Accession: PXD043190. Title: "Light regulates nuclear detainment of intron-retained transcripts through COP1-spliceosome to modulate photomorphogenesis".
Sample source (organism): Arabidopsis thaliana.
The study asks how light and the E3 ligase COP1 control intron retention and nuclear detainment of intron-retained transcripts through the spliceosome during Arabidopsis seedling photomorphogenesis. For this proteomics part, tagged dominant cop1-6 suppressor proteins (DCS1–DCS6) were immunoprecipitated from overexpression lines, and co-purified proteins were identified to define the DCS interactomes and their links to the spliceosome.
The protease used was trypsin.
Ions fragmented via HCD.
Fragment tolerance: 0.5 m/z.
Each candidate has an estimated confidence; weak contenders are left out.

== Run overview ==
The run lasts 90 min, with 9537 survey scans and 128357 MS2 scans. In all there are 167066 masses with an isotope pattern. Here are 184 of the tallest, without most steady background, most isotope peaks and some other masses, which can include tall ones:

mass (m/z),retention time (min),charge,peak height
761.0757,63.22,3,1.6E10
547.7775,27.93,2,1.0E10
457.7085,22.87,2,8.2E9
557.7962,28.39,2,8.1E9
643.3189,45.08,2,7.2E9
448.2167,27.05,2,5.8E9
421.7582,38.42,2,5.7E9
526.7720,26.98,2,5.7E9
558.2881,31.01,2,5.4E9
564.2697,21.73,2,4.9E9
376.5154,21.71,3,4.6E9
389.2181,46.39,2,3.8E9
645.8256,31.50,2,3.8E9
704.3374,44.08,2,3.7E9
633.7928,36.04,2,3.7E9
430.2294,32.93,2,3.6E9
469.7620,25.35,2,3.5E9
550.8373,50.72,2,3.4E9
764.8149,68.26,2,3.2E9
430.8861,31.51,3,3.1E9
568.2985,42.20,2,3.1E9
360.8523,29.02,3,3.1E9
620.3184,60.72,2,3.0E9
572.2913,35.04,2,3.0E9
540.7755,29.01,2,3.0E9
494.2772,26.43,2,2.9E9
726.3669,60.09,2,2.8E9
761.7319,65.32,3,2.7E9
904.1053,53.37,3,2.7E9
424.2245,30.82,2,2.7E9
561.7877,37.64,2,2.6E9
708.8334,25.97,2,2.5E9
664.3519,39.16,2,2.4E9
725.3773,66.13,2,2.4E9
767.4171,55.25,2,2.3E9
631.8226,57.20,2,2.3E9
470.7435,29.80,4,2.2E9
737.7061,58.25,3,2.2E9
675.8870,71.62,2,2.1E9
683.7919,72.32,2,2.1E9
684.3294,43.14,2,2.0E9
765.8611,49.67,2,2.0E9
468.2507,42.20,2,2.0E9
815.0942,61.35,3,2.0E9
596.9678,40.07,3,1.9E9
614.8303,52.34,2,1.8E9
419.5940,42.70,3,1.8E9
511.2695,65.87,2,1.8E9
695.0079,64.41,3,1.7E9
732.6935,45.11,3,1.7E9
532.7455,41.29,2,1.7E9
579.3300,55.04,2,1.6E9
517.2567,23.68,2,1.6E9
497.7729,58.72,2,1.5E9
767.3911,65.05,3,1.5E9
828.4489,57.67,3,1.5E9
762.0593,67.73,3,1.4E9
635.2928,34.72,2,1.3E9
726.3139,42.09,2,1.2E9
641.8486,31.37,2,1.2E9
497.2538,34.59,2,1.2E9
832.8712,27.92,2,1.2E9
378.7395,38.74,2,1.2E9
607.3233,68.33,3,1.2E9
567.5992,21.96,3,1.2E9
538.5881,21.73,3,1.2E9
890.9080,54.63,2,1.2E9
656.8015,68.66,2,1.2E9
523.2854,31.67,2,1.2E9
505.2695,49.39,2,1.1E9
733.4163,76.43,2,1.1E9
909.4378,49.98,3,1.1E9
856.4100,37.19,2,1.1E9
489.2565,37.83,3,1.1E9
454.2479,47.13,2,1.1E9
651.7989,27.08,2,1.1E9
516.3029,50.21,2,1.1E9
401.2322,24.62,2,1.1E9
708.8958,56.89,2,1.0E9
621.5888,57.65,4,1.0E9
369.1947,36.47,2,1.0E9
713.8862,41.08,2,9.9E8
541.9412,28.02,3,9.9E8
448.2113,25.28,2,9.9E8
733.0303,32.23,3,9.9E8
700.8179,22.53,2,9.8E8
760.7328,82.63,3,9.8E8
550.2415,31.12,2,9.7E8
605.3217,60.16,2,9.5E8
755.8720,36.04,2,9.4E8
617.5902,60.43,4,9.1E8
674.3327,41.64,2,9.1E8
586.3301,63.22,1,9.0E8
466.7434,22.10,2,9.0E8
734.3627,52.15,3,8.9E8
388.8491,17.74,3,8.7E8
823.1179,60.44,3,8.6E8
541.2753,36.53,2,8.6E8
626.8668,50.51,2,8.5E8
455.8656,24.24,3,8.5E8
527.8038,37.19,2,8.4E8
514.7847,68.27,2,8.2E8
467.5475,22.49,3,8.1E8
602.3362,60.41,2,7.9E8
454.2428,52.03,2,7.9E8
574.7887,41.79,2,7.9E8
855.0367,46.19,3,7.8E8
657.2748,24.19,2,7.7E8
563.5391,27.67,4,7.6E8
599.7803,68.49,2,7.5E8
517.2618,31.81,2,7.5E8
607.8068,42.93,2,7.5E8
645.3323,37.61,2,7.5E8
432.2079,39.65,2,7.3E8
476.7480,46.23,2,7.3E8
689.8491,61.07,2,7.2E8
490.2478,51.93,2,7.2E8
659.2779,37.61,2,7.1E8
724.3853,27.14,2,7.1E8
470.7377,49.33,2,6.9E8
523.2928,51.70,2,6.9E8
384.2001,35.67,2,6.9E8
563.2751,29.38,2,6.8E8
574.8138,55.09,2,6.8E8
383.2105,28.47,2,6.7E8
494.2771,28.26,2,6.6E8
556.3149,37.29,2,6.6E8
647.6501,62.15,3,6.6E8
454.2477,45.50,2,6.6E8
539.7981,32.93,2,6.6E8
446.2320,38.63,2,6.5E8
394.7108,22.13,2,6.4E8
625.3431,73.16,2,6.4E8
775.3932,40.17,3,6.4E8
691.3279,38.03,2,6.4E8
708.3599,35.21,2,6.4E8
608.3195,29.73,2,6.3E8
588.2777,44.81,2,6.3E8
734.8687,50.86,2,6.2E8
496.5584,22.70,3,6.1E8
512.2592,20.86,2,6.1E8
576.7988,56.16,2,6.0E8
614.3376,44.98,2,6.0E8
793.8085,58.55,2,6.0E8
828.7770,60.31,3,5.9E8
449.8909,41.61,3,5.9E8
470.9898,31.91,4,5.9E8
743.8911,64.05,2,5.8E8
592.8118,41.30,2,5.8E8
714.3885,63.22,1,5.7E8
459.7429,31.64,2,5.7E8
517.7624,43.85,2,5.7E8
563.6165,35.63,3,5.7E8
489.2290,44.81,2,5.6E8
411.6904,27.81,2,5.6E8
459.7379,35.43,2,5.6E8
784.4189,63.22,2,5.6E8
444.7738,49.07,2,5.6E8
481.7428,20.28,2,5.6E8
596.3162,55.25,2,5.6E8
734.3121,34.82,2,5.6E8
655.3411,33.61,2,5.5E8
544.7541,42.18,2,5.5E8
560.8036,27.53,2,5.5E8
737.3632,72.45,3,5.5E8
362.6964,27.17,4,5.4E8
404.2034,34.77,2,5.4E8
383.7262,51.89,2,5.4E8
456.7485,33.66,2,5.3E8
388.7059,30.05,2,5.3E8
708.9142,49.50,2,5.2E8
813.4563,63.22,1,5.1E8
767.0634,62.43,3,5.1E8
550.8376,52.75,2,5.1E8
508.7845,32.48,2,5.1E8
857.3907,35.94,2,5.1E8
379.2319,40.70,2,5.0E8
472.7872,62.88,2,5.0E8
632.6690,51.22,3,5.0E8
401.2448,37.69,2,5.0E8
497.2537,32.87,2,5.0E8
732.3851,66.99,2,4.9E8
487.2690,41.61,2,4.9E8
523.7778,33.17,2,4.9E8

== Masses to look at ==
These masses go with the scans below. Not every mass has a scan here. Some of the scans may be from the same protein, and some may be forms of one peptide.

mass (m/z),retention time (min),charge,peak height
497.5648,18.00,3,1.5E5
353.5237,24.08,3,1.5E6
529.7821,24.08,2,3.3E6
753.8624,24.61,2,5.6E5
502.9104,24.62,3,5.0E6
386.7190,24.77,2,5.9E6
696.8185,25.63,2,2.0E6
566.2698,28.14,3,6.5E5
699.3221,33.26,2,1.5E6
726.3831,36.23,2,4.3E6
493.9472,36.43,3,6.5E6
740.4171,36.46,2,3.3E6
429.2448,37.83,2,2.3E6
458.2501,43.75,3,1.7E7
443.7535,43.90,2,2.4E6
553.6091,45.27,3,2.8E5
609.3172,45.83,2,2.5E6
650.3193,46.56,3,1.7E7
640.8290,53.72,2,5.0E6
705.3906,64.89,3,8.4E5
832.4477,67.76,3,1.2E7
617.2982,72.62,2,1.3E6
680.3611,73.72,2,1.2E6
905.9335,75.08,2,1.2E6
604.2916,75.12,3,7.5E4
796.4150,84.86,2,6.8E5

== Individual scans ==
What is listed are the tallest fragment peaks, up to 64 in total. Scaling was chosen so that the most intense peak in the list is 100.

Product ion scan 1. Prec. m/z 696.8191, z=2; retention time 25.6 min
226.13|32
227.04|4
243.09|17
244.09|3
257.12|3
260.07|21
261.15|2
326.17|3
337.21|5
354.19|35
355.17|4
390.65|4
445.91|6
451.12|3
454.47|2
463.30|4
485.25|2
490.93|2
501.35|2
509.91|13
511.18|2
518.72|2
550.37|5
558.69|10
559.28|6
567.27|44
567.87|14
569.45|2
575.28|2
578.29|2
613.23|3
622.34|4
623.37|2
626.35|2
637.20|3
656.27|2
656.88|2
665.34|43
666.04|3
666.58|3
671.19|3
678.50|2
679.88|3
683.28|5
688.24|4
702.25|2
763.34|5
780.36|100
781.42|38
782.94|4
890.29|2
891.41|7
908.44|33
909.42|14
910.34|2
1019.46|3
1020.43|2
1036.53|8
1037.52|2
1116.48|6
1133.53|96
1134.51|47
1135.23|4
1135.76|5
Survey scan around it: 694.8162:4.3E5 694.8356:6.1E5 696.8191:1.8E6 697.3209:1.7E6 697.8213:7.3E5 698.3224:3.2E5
Candidate: MQPQQPGYNSSR
Est. probability: 99%
Other contenders: n/a
Protein: Lon protease homolog 2, peroxisomal (LON2, O64948)
Identified fragments:
243.09	b2-NH3
260.07	b2
390.65	y7++
463.30	y4
485.25	b4
509.91	y9-H2O++
518.72	y9++
558.69	y10-H2O++ or y10-NH3++
567.27	y10++
613.23	b5
626.35	y5
683.28	y6
763.34	y7-NH3
780.36	y7
781.42	y7 M+1
891.41	y8-NH3
908.44	y8
909.42	y8 M+1
1019.46	y9-NH3
1020.43	y9-NH3 M+1
1036.53	y9
1037.52	y9 M+1
1116.48	y10-NH3
1133.53	y10
1134.51	y10 M+1

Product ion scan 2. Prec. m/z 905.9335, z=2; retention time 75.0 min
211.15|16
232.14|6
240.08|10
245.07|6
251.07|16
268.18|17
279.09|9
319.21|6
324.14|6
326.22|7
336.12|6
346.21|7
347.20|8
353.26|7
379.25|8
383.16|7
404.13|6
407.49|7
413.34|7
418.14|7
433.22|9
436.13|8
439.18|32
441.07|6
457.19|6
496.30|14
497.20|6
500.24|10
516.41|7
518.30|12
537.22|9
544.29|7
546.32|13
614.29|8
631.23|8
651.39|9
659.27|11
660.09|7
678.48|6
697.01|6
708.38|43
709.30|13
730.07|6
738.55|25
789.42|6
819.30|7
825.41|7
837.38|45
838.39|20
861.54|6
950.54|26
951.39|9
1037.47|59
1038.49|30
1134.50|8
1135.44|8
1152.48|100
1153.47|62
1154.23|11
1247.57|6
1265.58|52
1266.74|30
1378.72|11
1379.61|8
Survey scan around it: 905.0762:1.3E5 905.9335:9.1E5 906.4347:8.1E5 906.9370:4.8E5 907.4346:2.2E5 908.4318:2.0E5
Candidate: DYGPLLDSLEGNTGFGR
Est. probability: 99%
Other contenders: n/a
Protein: Alpha-glucan phosphorylase 2, cytosolic (PHS2, Q9SD76)
Identified fragments:
232.14	y2
251.07	a2
279.09	b2
336.12	b3
379.25	y3
418.14	y4-H2O
433.22	b4
436.13	y4
518.30	a5
537.22	y5
546.32	b5
651.39	y6
659.27	b6
708.38	y7
709.30	y7 M+1
738.55	y14++
819.30	y8-H2O
837.38	y8
838.39	y8 M+1
950.54	y9
951.39	y9 M+1
1037.47	y10
1038.49	y10 M+1
1134.50	y11-H2O
1135.44	y11-NH3
1152.48	y11
1153.47	y11 M+1
1247.57	y12-H2O
1265.58	y12
1266.74	y12 M+1
1378.72	y13
1379.61	y13 M+1

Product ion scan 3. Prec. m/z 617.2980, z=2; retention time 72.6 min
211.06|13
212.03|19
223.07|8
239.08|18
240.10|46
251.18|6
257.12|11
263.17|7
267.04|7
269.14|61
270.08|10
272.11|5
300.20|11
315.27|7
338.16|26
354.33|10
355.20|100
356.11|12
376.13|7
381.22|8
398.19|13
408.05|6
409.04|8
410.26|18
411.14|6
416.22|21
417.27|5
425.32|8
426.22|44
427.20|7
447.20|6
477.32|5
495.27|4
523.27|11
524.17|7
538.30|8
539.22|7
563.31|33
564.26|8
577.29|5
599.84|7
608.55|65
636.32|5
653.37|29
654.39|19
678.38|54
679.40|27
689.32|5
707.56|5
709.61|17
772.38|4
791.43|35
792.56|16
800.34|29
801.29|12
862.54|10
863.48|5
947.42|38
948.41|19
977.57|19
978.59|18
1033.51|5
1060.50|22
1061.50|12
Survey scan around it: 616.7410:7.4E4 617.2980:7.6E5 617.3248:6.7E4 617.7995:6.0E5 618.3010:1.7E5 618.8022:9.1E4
Candidate: QQDALDFFLH
Est. probability: 99%
Other contenders: n/a
Protein: Ubiquitin carboxyl-terminal hydrolase 14 (UBP14, Q8L6Y1)
Identified fragments:
239.08	b2-H2O
240.10	b2-NH3
251.18	y2-H2O
257.12	b2
269.14	y2
355.20	b3-NH3
356.11	b3-NH3 M+1
398.19	y3-H2O
416.22	y3
417.27	y3 M+1
425.32	b4-H2O
426.22	b4-NH3
427.20	b4-NH3 M+1
538.30	b5-H2O
563.31	y4
564.26	y4 M+1
608.55	parent-H2O++
653.37	b6-H2O
678.38	y5
679.40	y5 M+1
791.43	y6
792.56	y6 M+1
800.34	b7-H2O
801.29	b7-H2O M+1
862.54	y7
863.48	y7 M+1
947.42	b8-H2O
977.57	y8
1060.50	b9-H2O

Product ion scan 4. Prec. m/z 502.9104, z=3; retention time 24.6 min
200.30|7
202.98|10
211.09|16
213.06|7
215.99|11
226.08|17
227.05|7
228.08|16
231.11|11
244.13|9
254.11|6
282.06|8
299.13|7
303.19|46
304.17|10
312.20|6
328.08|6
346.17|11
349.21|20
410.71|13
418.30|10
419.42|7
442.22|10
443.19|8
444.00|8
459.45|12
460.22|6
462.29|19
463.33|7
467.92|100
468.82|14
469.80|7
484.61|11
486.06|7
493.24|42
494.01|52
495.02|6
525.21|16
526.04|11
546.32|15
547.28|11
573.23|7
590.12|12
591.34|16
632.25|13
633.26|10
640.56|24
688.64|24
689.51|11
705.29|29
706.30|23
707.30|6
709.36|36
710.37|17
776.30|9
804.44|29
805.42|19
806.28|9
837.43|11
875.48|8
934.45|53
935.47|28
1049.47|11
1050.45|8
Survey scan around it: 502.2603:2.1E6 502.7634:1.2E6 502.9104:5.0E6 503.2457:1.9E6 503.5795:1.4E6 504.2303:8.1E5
Candidate: LNTEDPQYQDKR
Est. probability: 99%
Other contenders: n/a
Protein: COP9 signalosome complex subunit 3 (AT9943_LOCUS19111, A0A7G2FEI6)
Identified fragments:
211.09	b2-NH3
228.08	b2
303.19	y2
418.30	y3
467.92	y7++
525.21	y8++
546.32	y4
573.23	b5
640.56	y10++
709.36	y5
710.37	y5 M+1
837.43	y6
934.45	y7
935.47	y7 M+1
1049.47	y8
1050.45	y8 M+1

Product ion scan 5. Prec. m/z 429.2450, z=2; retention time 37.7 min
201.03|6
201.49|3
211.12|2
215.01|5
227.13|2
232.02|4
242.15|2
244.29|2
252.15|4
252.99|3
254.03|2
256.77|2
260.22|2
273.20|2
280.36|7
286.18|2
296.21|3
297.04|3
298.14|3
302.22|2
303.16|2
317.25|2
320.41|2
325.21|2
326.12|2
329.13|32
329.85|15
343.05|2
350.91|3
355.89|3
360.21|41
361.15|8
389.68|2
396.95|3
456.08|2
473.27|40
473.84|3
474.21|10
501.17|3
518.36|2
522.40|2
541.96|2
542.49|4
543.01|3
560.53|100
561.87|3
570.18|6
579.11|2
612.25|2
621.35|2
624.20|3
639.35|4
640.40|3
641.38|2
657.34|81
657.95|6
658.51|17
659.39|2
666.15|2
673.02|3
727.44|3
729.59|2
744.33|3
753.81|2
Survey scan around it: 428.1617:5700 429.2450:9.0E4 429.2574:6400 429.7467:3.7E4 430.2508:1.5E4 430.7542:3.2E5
Candidate: LSPSVQAR
Est. probability: 75%
Other contenders: n/a
Identified fragments:
201.03	b2
329.13	y6++
473.27	y4
560.53	y5
639.35	y6-H2O
657.34	y6
727.44	y7-NH3
744.33	y7

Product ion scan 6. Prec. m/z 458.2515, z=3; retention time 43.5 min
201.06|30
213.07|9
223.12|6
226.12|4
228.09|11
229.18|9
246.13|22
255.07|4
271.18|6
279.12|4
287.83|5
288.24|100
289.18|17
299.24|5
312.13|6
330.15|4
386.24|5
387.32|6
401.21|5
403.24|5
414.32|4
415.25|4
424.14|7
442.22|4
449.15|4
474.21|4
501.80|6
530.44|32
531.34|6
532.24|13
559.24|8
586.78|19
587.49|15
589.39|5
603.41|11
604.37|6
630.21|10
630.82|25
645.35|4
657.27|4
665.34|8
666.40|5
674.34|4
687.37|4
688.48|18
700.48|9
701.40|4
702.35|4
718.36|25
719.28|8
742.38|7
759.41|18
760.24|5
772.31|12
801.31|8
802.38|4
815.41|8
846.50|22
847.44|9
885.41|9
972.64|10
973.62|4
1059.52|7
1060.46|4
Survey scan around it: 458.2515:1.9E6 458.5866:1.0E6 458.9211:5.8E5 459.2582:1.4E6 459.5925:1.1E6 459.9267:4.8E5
Candidate: LSLGGVKDEADIR
Est. probability: 99%
Other contenders: n/a
Protein: Lon protease homolog 2, peroxisomal (LON2, O64948)
Identified fragments:
201.06	b2
271.18	y2-NH3
288.24	y2
403.24	y3
474.21	y4
501.80	y9++
530.44	y10++
586.78	y11++
603.41	y5
604.37	y5 M+1
630.82	y12++
718.36	y6
719.28	y6 M+1
846.50	y7
847.44	y7 M+1
1059.52	y10
1060.46	y10 M+1

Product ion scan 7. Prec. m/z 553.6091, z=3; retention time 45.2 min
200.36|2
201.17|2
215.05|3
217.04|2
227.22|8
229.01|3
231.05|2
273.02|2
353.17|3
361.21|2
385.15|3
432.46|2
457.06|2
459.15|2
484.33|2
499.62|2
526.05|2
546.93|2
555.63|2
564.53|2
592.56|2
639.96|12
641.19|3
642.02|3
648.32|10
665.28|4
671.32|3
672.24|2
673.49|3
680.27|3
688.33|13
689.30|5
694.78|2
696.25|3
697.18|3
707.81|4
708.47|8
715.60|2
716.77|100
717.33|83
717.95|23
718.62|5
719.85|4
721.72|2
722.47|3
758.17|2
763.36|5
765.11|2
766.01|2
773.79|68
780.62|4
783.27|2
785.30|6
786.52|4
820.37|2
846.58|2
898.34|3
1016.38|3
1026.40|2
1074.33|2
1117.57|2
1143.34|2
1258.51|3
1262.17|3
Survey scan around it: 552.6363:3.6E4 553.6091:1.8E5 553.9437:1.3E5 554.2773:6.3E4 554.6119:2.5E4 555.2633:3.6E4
Candidate: ILGPPRFDDSEAADR
Est. probability: 99%
Other contenders: n/a
Protein: Lon protease homolog 2, peroxisomal (LON2, O64948)
Identified fragments:
227.22	b2
361.21	y3
639.96	y11++
648.32	y6
688.33	y12++
716.77	y13++
763.36	y7
773.79	y14++

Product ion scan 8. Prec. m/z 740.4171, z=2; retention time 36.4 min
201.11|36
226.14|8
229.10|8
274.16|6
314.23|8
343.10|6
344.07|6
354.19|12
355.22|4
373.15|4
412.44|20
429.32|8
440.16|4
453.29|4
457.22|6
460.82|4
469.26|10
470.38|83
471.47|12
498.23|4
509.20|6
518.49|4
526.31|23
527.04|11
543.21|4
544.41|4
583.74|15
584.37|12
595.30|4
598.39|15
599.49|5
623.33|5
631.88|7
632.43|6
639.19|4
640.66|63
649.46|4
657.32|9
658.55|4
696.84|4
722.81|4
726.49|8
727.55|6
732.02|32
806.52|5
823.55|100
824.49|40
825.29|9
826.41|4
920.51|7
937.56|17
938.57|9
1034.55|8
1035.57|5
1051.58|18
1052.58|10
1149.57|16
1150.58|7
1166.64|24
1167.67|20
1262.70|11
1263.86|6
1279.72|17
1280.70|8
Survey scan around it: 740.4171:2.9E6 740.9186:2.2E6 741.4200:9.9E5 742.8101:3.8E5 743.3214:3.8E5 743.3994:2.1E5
Candidate: SILDNNPQKPVVR
Est. probability: 99%
Other contenders: n/a
Protein: Alpha-glucan phosphorylase 2, cytosolic (PHS2, Q9SD76)
Identified fragments:
201.11	b2
274.16	y2
314.23	b3
373.15	y3
412.44	y7++
429.32	b4
453.29	y4-NH3
469.26	y8++
470.38	y4
471.47	y4 M+1
526.31	b5-NH3 or y9++
543.21	b5
583.74	y10++
598.39	y5
599.49	y5 M+1
640.66	y11++
657.32	b6
696.84	y12++
726.49	y6
806.52	y7-NH3
823.55	y7
824.49	y7 M+1
920.51	y8-NH3
937.56	y8
938.57	y8 M+1
1034.55	y9-NH3
1035.57	y9-NH3 M+1
1051.58	y9
1052.58	y9 M+1
1149.57	y10-NH3
1150.58	y10-NH3 M+1
1166.64	y10
1167.67	y10 M+1
1262.70	y11-NH3
1263.86	y11-NH3 M+1
1279.72	y11
1280.70	y11 M+1

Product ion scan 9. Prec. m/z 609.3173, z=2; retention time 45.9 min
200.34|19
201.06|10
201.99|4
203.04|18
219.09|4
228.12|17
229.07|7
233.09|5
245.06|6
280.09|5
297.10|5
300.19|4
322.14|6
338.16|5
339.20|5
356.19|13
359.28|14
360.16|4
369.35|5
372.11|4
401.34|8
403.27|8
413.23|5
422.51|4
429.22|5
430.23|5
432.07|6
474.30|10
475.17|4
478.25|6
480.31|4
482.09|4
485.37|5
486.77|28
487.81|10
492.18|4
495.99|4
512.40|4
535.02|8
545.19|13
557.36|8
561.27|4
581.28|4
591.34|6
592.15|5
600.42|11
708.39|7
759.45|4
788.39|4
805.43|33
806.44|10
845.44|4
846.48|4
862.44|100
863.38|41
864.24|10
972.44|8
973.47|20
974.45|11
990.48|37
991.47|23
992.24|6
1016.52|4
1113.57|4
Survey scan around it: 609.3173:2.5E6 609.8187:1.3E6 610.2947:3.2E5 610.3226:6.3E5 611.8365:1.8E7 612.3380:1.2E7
Candidate: NLQGPYADALR
Est. probability: 99%
Other contenders: n/a
Protein: Alpha-glucan phosphorylase 2, cytosolic (PHS2, Q9SD76)
Identified fragments:
228.12	b2
338.16	b3-H2O
339.20	b3-NH3
356.19	b3
359.28	y3
360.16	y3 M+1
403.27	y7++
413.23	b4
474.30	y4
475.17	y4 M+1
486.77	y9-H2O++
492.18	b5-H2O
545.19	y5
600.42	parent-H2O++
708.39	y6
788.39	y7-NH3
805.43	y7
806.44	y7 M+1
845.44	y8-NH3
862.44	y8
863.38	y8 M+1
972.44	y9-H2O
973.47	y9-NH3
974.45	y9-NH3 M+1
990.48	y9
991.47	y9 M+1

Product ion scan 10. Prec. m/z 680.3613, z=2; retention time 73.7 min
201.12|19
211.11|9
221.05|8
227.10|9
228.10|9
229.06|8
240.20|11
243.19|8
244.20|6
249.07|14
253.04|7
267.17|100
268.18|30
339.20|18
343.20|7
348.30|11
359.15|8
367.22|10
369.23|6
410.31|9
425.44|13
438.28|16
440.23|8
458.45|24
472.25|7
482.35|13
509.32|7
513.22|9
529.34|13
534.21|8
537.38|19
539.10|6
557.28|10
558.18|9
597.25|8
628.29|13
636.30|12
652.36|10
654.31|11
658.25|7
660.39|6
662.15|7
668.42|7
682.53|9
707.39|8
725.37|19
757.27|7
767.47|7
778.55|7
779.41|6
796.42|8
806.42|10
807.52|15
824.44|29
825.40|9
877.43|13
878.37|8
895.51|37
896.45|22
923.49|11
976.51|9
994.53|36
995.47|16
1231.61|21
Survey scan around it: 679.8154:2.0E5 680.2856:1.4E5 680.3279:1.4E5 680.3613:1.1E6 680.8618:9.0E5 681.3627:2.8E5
Candidate: AVGPIVDGDAVVTF
Est. probability: 99%
Other contenders: n/a
Protein: 2,3-bisphosphoglycerate-independent phosphoglycerate mutase 1 (PGM1, O04499) (or a close relative)
Identified fragments:
228.10	b3
249.07	y2-H2O
267.17	y2
348.30	y3-H2O
410.31	a5
438.28	b5
509.32	a6
537.38	b6
652.36	b7
796.42	a9
806.42	b9-H2O
824.44	b9
825.40	b9 M+1
877.43	b10-H2O
878.37	b10-H2O M+1
895.51	b10
896.45	b10 M+1
976.51	b11-H2O
994.53	b11
995.47	b11 M+1

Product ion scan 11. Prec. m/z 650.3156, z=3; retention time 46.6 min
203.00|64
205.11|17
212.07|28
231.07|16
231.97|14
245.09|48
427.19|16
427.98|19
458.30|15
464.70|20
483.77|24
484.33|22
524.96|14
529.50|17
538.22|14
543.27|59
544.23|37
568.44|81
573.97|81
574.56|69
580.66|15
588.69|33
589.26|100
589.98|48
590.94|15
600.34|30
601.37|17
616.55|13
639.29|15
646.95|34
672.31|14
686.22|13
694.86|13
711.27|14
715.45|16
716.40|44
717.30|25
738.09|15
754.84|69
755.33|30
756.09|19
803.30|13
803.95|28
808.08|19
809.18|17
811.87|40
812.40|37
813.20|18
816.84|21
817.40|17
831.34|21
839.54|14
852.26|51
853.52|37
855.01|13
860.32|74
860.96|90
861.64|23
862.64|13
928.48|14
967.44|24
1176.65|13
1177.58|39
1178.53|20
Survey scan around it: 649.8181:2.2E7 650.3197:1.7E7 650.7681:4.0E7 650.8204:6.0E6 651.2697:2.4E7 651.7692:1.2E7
Candidate: TEPNSEDPLNHDAAAVLR
Est. probability: 99%
Other contenders: n/a
Protein: NEDD8-conjugating enzyme Ubc12 (RCE1, Q9SDY5)
Identified fragments:
203.00	a2
231.07	b2
458.30	y4
483.77	y9++
529.50	y5
573.97	y16+++
589.26	y11++
600.34	y6
711.27	b13++ or y13++
715.45	y7
754.84	y14++
755.33	b7-H2O
811.87	y15++
831.34	b16++
852.26	y8 or b8-H2O
860.32	y16++
1176.65	y11

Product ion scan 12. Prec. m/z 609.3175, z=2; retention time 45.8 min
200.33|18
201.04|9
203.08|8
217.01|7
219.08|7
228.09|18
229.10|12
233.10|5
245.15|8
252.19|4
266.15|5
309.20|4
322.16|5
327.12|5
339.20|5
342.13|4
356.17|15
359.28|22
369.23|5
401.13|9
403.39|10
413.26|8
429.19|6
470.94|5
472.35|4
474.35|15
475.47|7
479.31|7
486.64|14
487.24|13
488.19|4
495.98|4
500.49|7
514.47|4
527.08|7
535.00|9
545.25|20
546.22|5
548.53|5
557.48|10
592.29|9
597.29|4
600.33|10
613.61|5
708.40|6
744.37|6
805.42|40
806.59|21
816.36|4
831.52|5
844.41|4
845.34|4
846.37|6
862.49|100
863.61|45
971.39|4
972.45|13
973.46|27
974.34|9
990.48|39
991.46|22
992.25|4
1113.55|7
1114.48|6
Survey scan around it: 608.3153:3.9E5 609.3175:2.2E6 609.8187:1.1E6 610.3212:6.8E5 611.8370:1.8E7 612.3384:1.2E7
Same precursor as scan 9 and at about the same time. The peaks in common include that scan's y3, y4, y5, y6, y7, y7++, y8 and y9.
Candidate: NLQGPYADALR
Est. probability: 99%
Other contenders: n/a
Protein: Alpha-glucan phosphorylase 2, cytosolic (PHS2, Q9SD76)
Identified fragments:
228.09	b2
339.20	b3-NH3
342.13	y3-NH3
356.17	b3
359.28	y3
403.39	y7++
413.26	b4
474.35	y4
545.25	y5
546.22	y5 M+1
600.33	parent-H2O++
708.40	y6
744.37	b7
805.42	y7
806.59	y7 M+1
844.41	y8-H2O
845.34	y8-NH3
862.49	y8
863.61	y8 M+1
972.45	y9-H2O
973.46	y9-NH3
974.34	y9-NH3 M+1
990.48	y9
991.46	y9 M+1

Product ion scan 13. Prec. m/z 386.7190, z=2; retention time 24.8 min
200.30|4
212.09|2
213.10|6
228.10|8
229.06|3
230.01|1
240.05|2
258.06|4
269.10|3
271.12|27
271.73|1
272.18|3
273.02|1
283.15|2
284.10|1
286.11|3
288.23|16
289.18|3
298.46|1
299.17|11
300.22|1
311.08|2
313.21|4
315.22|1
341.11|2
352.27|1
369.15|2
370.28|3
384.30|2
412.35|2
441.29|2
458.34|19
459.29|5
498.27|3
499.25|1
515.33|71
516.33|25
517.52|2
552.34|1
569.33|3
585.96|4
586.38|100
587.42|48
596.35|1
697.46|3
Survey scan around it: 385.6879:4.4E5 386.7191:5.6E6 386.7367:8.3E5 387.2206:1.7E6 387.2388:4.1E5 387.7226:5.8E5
Candidate: GEAGAVIR
Est. probability: 98%
Other contenders: n/a
Protein: Profilin-2 (PRF2, Q42418)
Identified fragments:
258.06	b3
271.12	y2-NH3
288.23	y2
370.28	y3-NH3
458.34	y4
459.29	y4 M+1
498.27	y5-NH3
499.25	y5-NH3 M+1
515.33	y5
516.33	y5 M+1
569.33	y6-NH3
586.38	y6
587.42	y6 M+1
697.46	y7-H2O

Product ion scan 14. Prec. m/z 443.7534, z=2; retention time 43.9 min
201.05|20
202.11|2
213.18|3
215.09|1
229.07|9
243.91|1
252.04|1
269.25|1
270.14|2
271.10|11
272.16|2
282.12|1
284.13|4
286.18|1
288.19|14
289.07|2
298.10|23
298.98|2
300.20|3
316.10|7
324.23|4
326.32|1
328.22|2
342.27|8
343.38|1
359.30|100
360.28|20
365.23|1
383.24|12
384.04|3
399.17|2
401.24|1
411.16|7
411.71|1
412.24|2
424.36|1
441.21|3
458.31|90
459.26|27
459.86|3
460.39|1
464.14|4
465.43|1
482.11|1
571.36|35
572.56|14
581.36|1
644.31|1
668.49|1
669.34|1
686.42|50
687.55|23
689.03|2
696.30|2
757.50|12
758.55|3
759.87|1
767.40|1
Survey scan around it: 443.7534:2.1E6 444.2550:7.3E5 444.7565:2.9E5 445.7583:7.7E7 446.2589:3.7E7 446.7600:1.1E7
Candidate: EADLVALR
Est. probability: 99%
Other contenders: n/a
Protein: 2,3-bisphosphoglycerate-independent phosphoglycerate mutase 1 (PGM1, O04499)
Identified fragments:
201.05	b2
270.14	y2-H2O
271.10	y2-NH3
288.19	y2
298.10	b3-H2O
316.10	b3
342.27	y3-NH3
359.30	y3
360.28	y3 M+1
411.16	b4-H2O
441.21	y4-NH3
458.31	y4
459.26	y4 M+1
571.36	y5
686.42	y6
687.55	y6 M+1
757.50	y7
758.55	y7 M+1

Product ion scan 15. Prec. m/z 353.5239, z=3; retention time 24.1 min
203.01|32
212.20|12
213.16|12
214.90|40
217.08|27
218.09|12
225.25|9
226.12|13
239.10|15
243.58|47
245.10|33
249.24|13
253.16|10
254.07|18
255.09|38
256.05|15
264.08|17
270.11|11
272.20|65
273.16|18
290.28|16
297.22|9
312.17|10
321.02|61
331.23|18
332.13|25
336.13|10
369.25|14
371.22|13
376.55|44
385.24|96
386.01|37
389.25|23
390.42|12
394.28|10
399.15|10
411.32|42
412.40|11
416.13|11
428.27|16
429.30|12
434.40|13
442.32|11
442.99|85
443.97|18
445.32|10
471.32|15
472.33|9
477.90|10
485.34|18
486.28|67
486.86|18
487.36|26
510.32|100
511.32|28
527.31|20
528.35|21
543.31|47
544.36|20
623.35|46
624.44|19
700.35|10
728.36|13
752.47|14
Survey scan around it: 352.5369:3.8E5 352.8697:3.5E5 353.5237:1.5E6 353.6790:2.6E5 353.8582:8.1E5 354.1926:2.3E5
Candidate: SSDEIVRPR
Est. probability: 99%
Other contenders: n/a
Protein: Ubiquitin carboxyl-terminal hydrolase 14 (UBP14, Q8L6Y1)
Identified fragments:
264.08	y4++
272.20	y2
321.02	y5++
385.24	y6++
394.28	b7++
428.27	y3
442.99	y7++ or b8++
486.28	y8++
527.31	y4

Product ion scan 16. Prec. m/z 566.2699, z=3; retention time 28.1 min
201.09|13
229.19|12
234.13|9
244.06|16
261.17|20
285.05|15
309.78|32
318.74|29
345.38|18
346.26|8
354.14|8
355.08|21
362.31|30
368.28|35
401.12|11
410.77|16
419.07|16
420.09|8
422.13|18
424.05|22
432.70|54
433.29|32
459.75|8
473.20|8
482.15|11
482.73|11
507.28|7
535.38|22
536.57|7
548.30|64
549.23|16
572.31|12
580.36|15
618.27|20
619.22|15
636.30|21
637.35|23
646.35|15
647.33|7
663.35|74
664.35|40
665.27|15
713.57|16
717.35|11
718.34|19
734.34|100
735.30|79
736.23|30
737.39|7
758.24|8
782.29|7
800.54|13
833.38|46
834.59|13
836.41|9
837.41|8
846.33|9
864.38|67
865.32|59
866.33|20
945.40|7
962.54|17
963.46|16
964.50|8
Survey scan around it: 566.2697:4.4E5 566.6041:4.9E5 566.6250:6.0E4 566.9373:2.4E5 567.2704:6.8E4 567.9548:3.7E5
Candidate: M(+15.99)HHLTVEVADGETNK
Est. probability: 99%
Other contenders: n/a
Protein: Cysteine proteinase inhibitor 1 (CYS1, Q945Q1)
Identified fragments:
261.17	y2
285.05	b2
318.74	b5++
362.31	y3
422.13	b3
432.70	b7++
482.73	b8++
507.28	a4
535.38	b4
536.57	b4 M+1
548.30	y5
549.23	y5 M+1
618.27	b5-H2O
636.30	b5
663.35	y6
664.35	y6 M+1
717.35	b6-H2O or y7-NH3
734.34	y7
833.38	y8
864.38	b7
962.54	y9

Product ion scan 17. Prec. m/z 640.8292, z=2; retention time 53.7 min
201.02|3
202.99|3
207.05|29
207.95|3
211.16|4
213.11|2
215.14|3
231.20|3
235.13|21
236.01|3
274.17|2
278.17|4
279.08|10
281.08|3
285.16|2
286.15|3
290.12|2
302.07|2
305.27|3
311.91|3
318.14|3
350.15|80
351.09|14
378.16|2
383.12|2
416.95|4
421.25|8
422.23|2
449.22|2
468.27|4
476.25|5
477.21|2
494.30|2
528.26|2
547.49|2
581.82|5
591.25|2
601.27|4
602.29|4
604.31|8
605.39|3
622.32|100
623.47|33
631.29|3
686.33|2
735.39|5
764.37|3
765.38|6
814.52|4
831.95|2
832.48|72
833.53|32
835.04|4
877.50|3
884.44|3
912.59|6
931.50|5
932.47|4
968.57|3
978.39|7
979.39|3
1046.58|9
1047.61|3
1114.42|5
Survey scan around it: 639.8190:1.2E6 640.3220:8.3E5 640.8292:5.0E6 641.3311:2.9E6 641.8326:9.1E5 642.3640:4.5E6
Candidate: AYDVPIPGYGTK
Est. probability: 99%
Other contenders: n/a
Protein: Alpha-glucan phosphorylase 2, cytosolic (PHS2, Q9SD76)
Identified fragments:
207.05	a2
231.20	y2-NH3
235.13	b2
305.27	y3
350.15	b3
351.09	b3 M+1
421.25	a4
449.22	b4
468.27	y4
528.26	b5-H2O
604.31	y6-H2O
622.32	y6
623.47	y6 M+1
735.39	y7
814.52	y8-H2O
832.48	y8
833.53	y8 M+1
931.50	y9
1046.58	y10
1047.61	y10 M+1

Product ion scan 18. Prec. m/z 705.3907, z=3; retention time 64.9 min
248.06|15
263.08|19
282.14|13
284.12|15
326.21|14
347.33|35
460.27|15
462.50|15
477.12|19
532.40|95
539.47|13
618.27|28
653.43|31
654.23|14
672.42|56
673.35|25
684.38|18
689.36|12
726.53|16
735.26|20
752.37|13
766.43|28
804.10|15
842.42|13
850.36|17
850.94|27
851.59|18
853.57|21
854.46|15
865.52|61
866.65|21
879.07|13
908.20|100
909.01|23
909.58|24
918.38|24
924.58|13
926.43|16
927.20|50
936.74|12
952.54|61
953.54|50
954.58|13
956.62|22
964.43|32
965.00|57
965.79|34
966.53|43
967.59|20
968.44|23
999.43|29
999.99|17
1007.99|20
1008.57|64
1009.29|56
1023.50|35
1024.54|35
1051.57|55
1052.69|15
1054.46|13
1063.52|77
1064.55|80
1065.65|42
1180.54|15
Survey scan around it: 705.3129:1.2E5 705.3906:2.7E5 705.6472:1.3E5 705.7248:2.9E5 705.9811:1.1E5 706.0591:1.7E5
Candidate: VSLN(+0.98)GRPLNVPTSGNFLSIK
Est. probability: 60%
Other contenders: VSLNGRPLN(+0.98)VPTSGNFLSIK (prob. 30%)
These differ only in where the modification sits.
Protein: Proline-tRNA ligase (DUF1680) (At5g12950, Q9LXU4)
Identified fragments, taking the likeliest candidate:
282.14	b3-H2O
347.33	y3
460.27	y4
532.40	y10++
672.42	y19+++
850.94	y16++
865.52	y8
866.65	y8 M+1
908.20	y17++
924.58	a9
952.54	b9
965.00	y18++
966.53	y9
967.59	y9 M+1
1007.99	y19++
1051.57	b10
1052.69	b10 M+1
1063.52	y10

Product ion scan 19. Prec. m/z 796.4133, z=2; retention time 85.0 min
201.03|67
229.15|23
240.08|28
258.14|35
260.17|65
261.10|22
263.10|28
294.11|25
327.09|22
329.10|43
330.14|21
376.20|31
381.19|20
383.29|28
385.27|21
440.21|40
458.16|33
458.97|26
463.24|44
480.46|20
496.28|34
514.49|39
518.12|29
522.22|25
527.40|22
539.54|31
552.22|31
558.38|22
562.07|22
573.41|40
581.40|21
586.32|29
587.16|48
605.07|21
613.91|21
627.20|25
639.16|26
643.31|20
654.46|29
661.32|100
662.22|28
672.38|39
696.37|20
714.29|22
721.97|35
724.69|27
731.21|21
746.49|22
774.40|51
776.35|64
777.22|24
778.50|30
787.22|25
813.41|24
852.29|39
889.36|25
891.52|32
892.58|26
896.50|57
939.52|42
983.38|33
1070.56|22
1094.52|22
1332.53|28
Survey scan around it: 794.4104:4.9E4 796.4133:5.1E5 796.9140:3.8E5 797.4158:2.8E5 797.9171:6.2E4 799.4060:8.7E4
Candidate: VTGVSIDPTSLFDIQ
Est. probability: 70%
Other contenders: n/a
Protein: Alpha-glucan phosphorylase 2, cytosolic (PHS2, Q9SD76), if the peptide is right
Identified fragments:
201.03	b2
240.08	b3-H2O
258.14	b3
260.17	y2
522.22	y4
672.38	b7
787.22	parent-H2O++
939.52	b10-H2O
1070.56	b11
1332.53	b13

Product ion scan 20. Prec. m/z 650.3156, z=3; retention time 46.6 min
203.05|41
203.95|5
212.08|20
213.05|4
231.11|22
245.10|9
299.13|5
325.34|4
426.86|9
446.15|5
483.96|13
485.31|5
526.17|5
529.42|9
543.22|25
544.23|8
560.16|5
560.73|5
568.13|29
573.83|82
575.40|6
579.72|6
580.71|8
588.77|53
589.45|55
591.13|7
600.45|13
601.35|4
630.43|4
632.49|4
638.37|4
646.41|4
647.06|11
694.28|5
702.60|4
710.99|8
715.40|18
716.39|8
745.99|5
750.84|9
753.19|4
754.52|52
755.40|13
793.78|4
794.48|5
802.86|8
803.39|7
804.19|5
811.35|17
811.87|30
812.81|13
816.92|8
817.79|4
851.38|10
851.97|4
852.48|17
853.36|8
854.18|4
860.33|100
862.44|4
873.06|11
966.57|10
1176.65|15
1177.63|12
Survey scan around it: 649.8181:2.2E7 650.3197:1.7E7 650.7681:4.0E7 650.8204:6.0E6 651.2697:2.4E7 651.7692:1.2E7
The same precursor as scan 11 and at about the same time. Shared peaks include scan 11's y7, y9++, y11, y11++, y14++, y15++, y16++ and y16+++.
Candidate: TEPNSEDPLNHDAAAVLR
Est. probability: 99%
Other contenders: n/a
Protein: NEDD8-conjugating enzyme Ubc12 (RCE1, Q9SDY5)
Identified fragments:
203.05	a2
231.11	b2
426.86	y8++
483.96	y9++
529.42	y5
573.83	y16+++
588.77	y11++
600.45	y6
601.35	y6 M+1
646.41	y12++
710.99	y13++ or b13++
715.40	y7
716.39	y7 M+1
754.52	y14++
811.87	y15++
852.48	y8
860.33	y16++
966.57	y9
1176.65	y11
1177.63	y11 M+1

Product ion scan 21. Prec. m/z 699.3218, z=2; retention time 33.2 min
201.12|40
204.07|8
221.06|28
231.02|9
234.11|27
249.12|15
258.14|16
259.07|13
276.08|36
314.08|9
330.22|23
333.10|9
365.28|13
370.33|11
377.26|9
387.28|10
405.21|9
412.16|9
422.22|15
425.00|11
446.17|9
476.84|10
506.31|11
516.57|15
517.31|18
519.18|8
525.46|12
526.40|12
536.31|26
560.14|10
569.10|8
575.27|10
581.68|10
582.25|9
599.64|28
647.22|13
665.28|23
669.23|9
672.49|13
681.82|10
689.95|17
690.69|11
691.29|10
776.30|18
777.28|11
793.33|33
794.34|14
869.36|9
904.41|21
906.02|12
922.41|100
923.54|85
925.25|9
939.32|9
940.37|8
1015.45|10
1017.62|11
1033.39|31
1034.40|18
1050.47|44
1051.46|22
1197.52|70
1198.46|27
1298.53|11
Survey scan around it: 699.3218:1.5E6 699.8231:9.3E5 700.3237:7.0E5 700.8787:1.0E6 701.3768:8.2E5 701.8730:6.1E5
Candidate: VTFQEQENGMSK
Est. probability: 99%
Other contenders: n/a
Protein: Protein transport protein SEC24 A (SEC24A, Q9SFU0)
Identified fragments:
201.12	b2
234.11	y2
330.22	b3-H2O
333.10	y6++
365.28	y3
405.21	y4-NH3
422.22	y4
519.18	y5-NH3
536.31	y5
665.28	y6
776.30	y7-NH3
777.28	y7-NH3 M+1
793.33	y7
794.34	y7 M+1
904.41	y8-H2O
922.41	y8
1015.45	b9-H2O
1033.39	b9
1034.40	b9 M+1
1050.47	y9
1051.46	y9 M+1
1197.52	y10
1198.46	y10 M+1
1298.53	y11

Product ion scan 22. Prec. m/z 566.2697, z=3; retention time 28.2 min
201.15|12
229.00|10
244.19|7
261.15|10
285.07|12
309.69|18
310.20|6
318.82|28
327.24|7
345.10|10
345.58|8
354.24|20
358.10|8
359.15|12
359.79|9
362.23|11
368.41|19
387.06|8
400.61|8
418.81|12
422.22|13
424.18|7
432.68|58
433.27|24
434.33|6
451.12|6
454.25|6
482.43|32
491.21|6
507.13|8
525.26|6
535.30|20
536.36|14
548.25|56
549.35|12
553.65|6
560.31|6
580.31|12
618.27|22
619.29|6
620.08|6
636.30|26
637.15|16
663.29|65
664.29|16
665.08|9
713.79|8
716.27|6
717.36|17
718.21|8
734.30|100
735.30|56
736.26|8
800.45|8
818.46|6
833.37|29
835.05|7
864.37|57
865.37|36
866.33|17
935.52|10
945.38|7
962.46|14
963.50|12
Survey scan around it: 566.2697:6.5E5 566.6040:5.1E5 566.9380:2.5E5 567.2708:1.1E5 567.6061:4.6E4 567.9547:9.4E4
The same precursor as scan 16 and at about the same time. Shared peaks include scan 16's b8++, y2, y3, y5, y6, y7, y8 and y9.
Candidate: M(+15.99)HHLTVEVADGETNK
Est. probability: 99%
Other contenders: n/a
Protein: Cysteine proteinase inhibitor 1 (CYS1, Q945Q1)
Identified fragments:
244.19	y2-NH3
261.15	y2
285.07	b2
318.82	b5++
362.23	y3
368.41	b6++
422.22	b3
432.68	b7++
482.43	b8++
491.21	y4
535.30	b4
548.25	y5
549.35	y5 M+1
560.31	parent-H2O+++
618.27	b5-H2O
619.29	b5-H2O M+1
636.30	b5
663.29	y6
664.29	y6 M+1
716.27	y7-H2O
717.36	b6-H2O
718.21	b6-H2O M+1
734.30	y7
833.37	y8
864.37	b7
865.37	b7 M+1
962.46	y9

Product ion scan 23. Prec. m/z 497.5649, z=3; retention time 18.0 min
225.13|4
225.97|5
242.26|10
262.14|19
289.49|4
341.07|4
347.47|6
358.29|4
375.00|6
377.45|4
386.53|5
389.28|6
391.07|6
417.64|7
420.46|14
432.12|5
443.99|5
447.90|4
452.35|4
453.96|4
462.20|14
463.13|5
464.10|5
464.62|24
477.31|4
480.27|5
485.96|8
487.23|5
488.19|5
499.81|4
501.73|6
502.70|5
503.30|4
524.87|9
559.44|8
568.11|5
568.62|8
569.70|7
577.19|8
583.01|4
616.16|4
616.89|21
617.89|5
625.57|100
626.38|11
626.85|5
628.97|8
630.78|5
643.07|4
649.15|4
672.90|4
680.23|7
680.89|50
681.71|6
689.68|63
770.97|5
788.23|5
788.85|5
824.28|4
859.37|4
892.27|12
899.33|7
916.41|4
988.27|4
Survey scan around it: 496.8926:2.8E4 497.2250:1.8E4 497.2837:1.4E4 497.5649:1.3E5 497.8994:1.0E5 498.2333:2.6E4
Candidate: LQNSRDEADAESR
Est. probability: 99%
Other contenders: n/a
Protein: C2 NT-type domain-containing protein (AN1_LOCUS25481, A0A654GA76)
Identified fragments:
242.26	b2
262.14	y2
389.28	y7++
391.07	y3
462.20	y4
463.13	y4 M+1
524.87	y9++
577.19	y5
625.57	y11++
689.68	y12++
892.27	y8

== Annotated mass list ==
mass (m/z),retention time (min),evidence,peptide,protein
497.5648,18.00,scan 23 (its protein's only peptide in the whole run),LQNSRDEADAESR,C2 NT-type domain-containing protein (A0A654GA76) (rests on one peptide)
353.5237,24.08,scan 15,SSDEIVRPR,UBP14
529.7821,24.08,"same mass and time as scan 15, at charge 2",SSDEIVRPR,UBP14
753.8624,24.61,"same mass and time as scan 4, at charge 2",LNTEDPQYQDKR,COP9 signalosome complex subunit 3 (A0A7G2FEI6)
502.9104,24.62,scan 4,LNTEDPQYQDKR,COP9 signalosome complex subunit 3 (A0A7G2FEI6)
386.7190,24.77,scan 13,GEAGAVIR,PRF2
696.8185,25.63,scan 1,MQPQQPGYNSSR,LON2
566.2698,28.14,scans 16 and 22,M(+15.99)HHLTVEVADGETNK,CYS1
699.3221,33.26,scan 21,VTFQEQENGMSK,SEC24A
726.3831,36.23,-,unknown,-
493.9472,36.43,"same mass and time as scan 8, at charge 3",SILDNNPQKPVVR,PHS2
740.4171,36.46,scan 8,SILDNNPQKPVVR,PHS2
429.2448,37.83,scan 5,LSPSVQAR (uncertain),-
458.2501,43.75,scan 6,LSLGGVKDEADIR,LON2
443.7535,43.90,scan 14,EADLVALR,PGM1
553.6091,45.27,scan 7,ILGPPRFDDSEAADR,LON2
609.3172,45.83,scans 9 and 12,NLQGPYADALR,PHS2
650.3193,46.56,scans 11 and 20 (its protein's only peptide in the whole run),TEPNSEDPLNHDAAAVLR,RCE1 (rests on one peptide)
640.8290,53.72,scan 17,AYDVPIPGYGTK,PHS2
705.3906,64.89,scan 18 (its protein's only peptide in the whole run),VSLN(+0.98)GRPLNVPTSGNFLSIK (site uncertain),Proline-tRNA ligase (DUF1680) (Q9LXU4) (rests on one peptide)
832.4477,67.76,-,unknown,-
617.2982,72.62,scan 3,QQDALDFFLH,UBP14
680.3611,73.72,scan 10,AVGPIVDGDAVVTF,PGM1 (or a close relative)
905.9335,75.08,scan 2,DYGPLLDSLEGNTGFGR,PHS2
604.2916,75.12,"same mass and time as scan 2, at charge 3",DYGPLLDSLEGNTGFGR,PHS2
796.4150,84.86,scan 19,VTGVSIDPTSLFDIQ (uncertain),"PHS2, if the peptide is right"

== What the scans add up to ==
- Scans 1, 6 and 7: 3 peptides of Lon protease homolog 2, peroxisomal (LON2, O64948). These scans cover residues 332-343, 432-444 and 677-691 of its 888 residues.
- Scans 2, 8, 9, 12 and 17: 4 peptides of Alpha-glucan phosphorylase 2, cytosolic (PHS2, Q9SD76). These scans cover residues 106-116, 229-240, 431-443 and 759-775 of its 841 residues. Scan 19 may belong here too.
- Scans 3 and 15: 2 peptides of Ubiquitin carboxyl-terminal hydrolase 14 (UBP14, Q8L6Y1). These scans cover residues 413-422 and 502-510 of its 797 residues.
- Scans 10 and 14: 2 peptides of 2,3-bisphosphoglycerate-independent phosphoglycerate mutase 1 (PGM1, O04499). These scans cover residues 184-191 and 269-282 of its 557 residues. 1 of the peptides could also come from a close relative.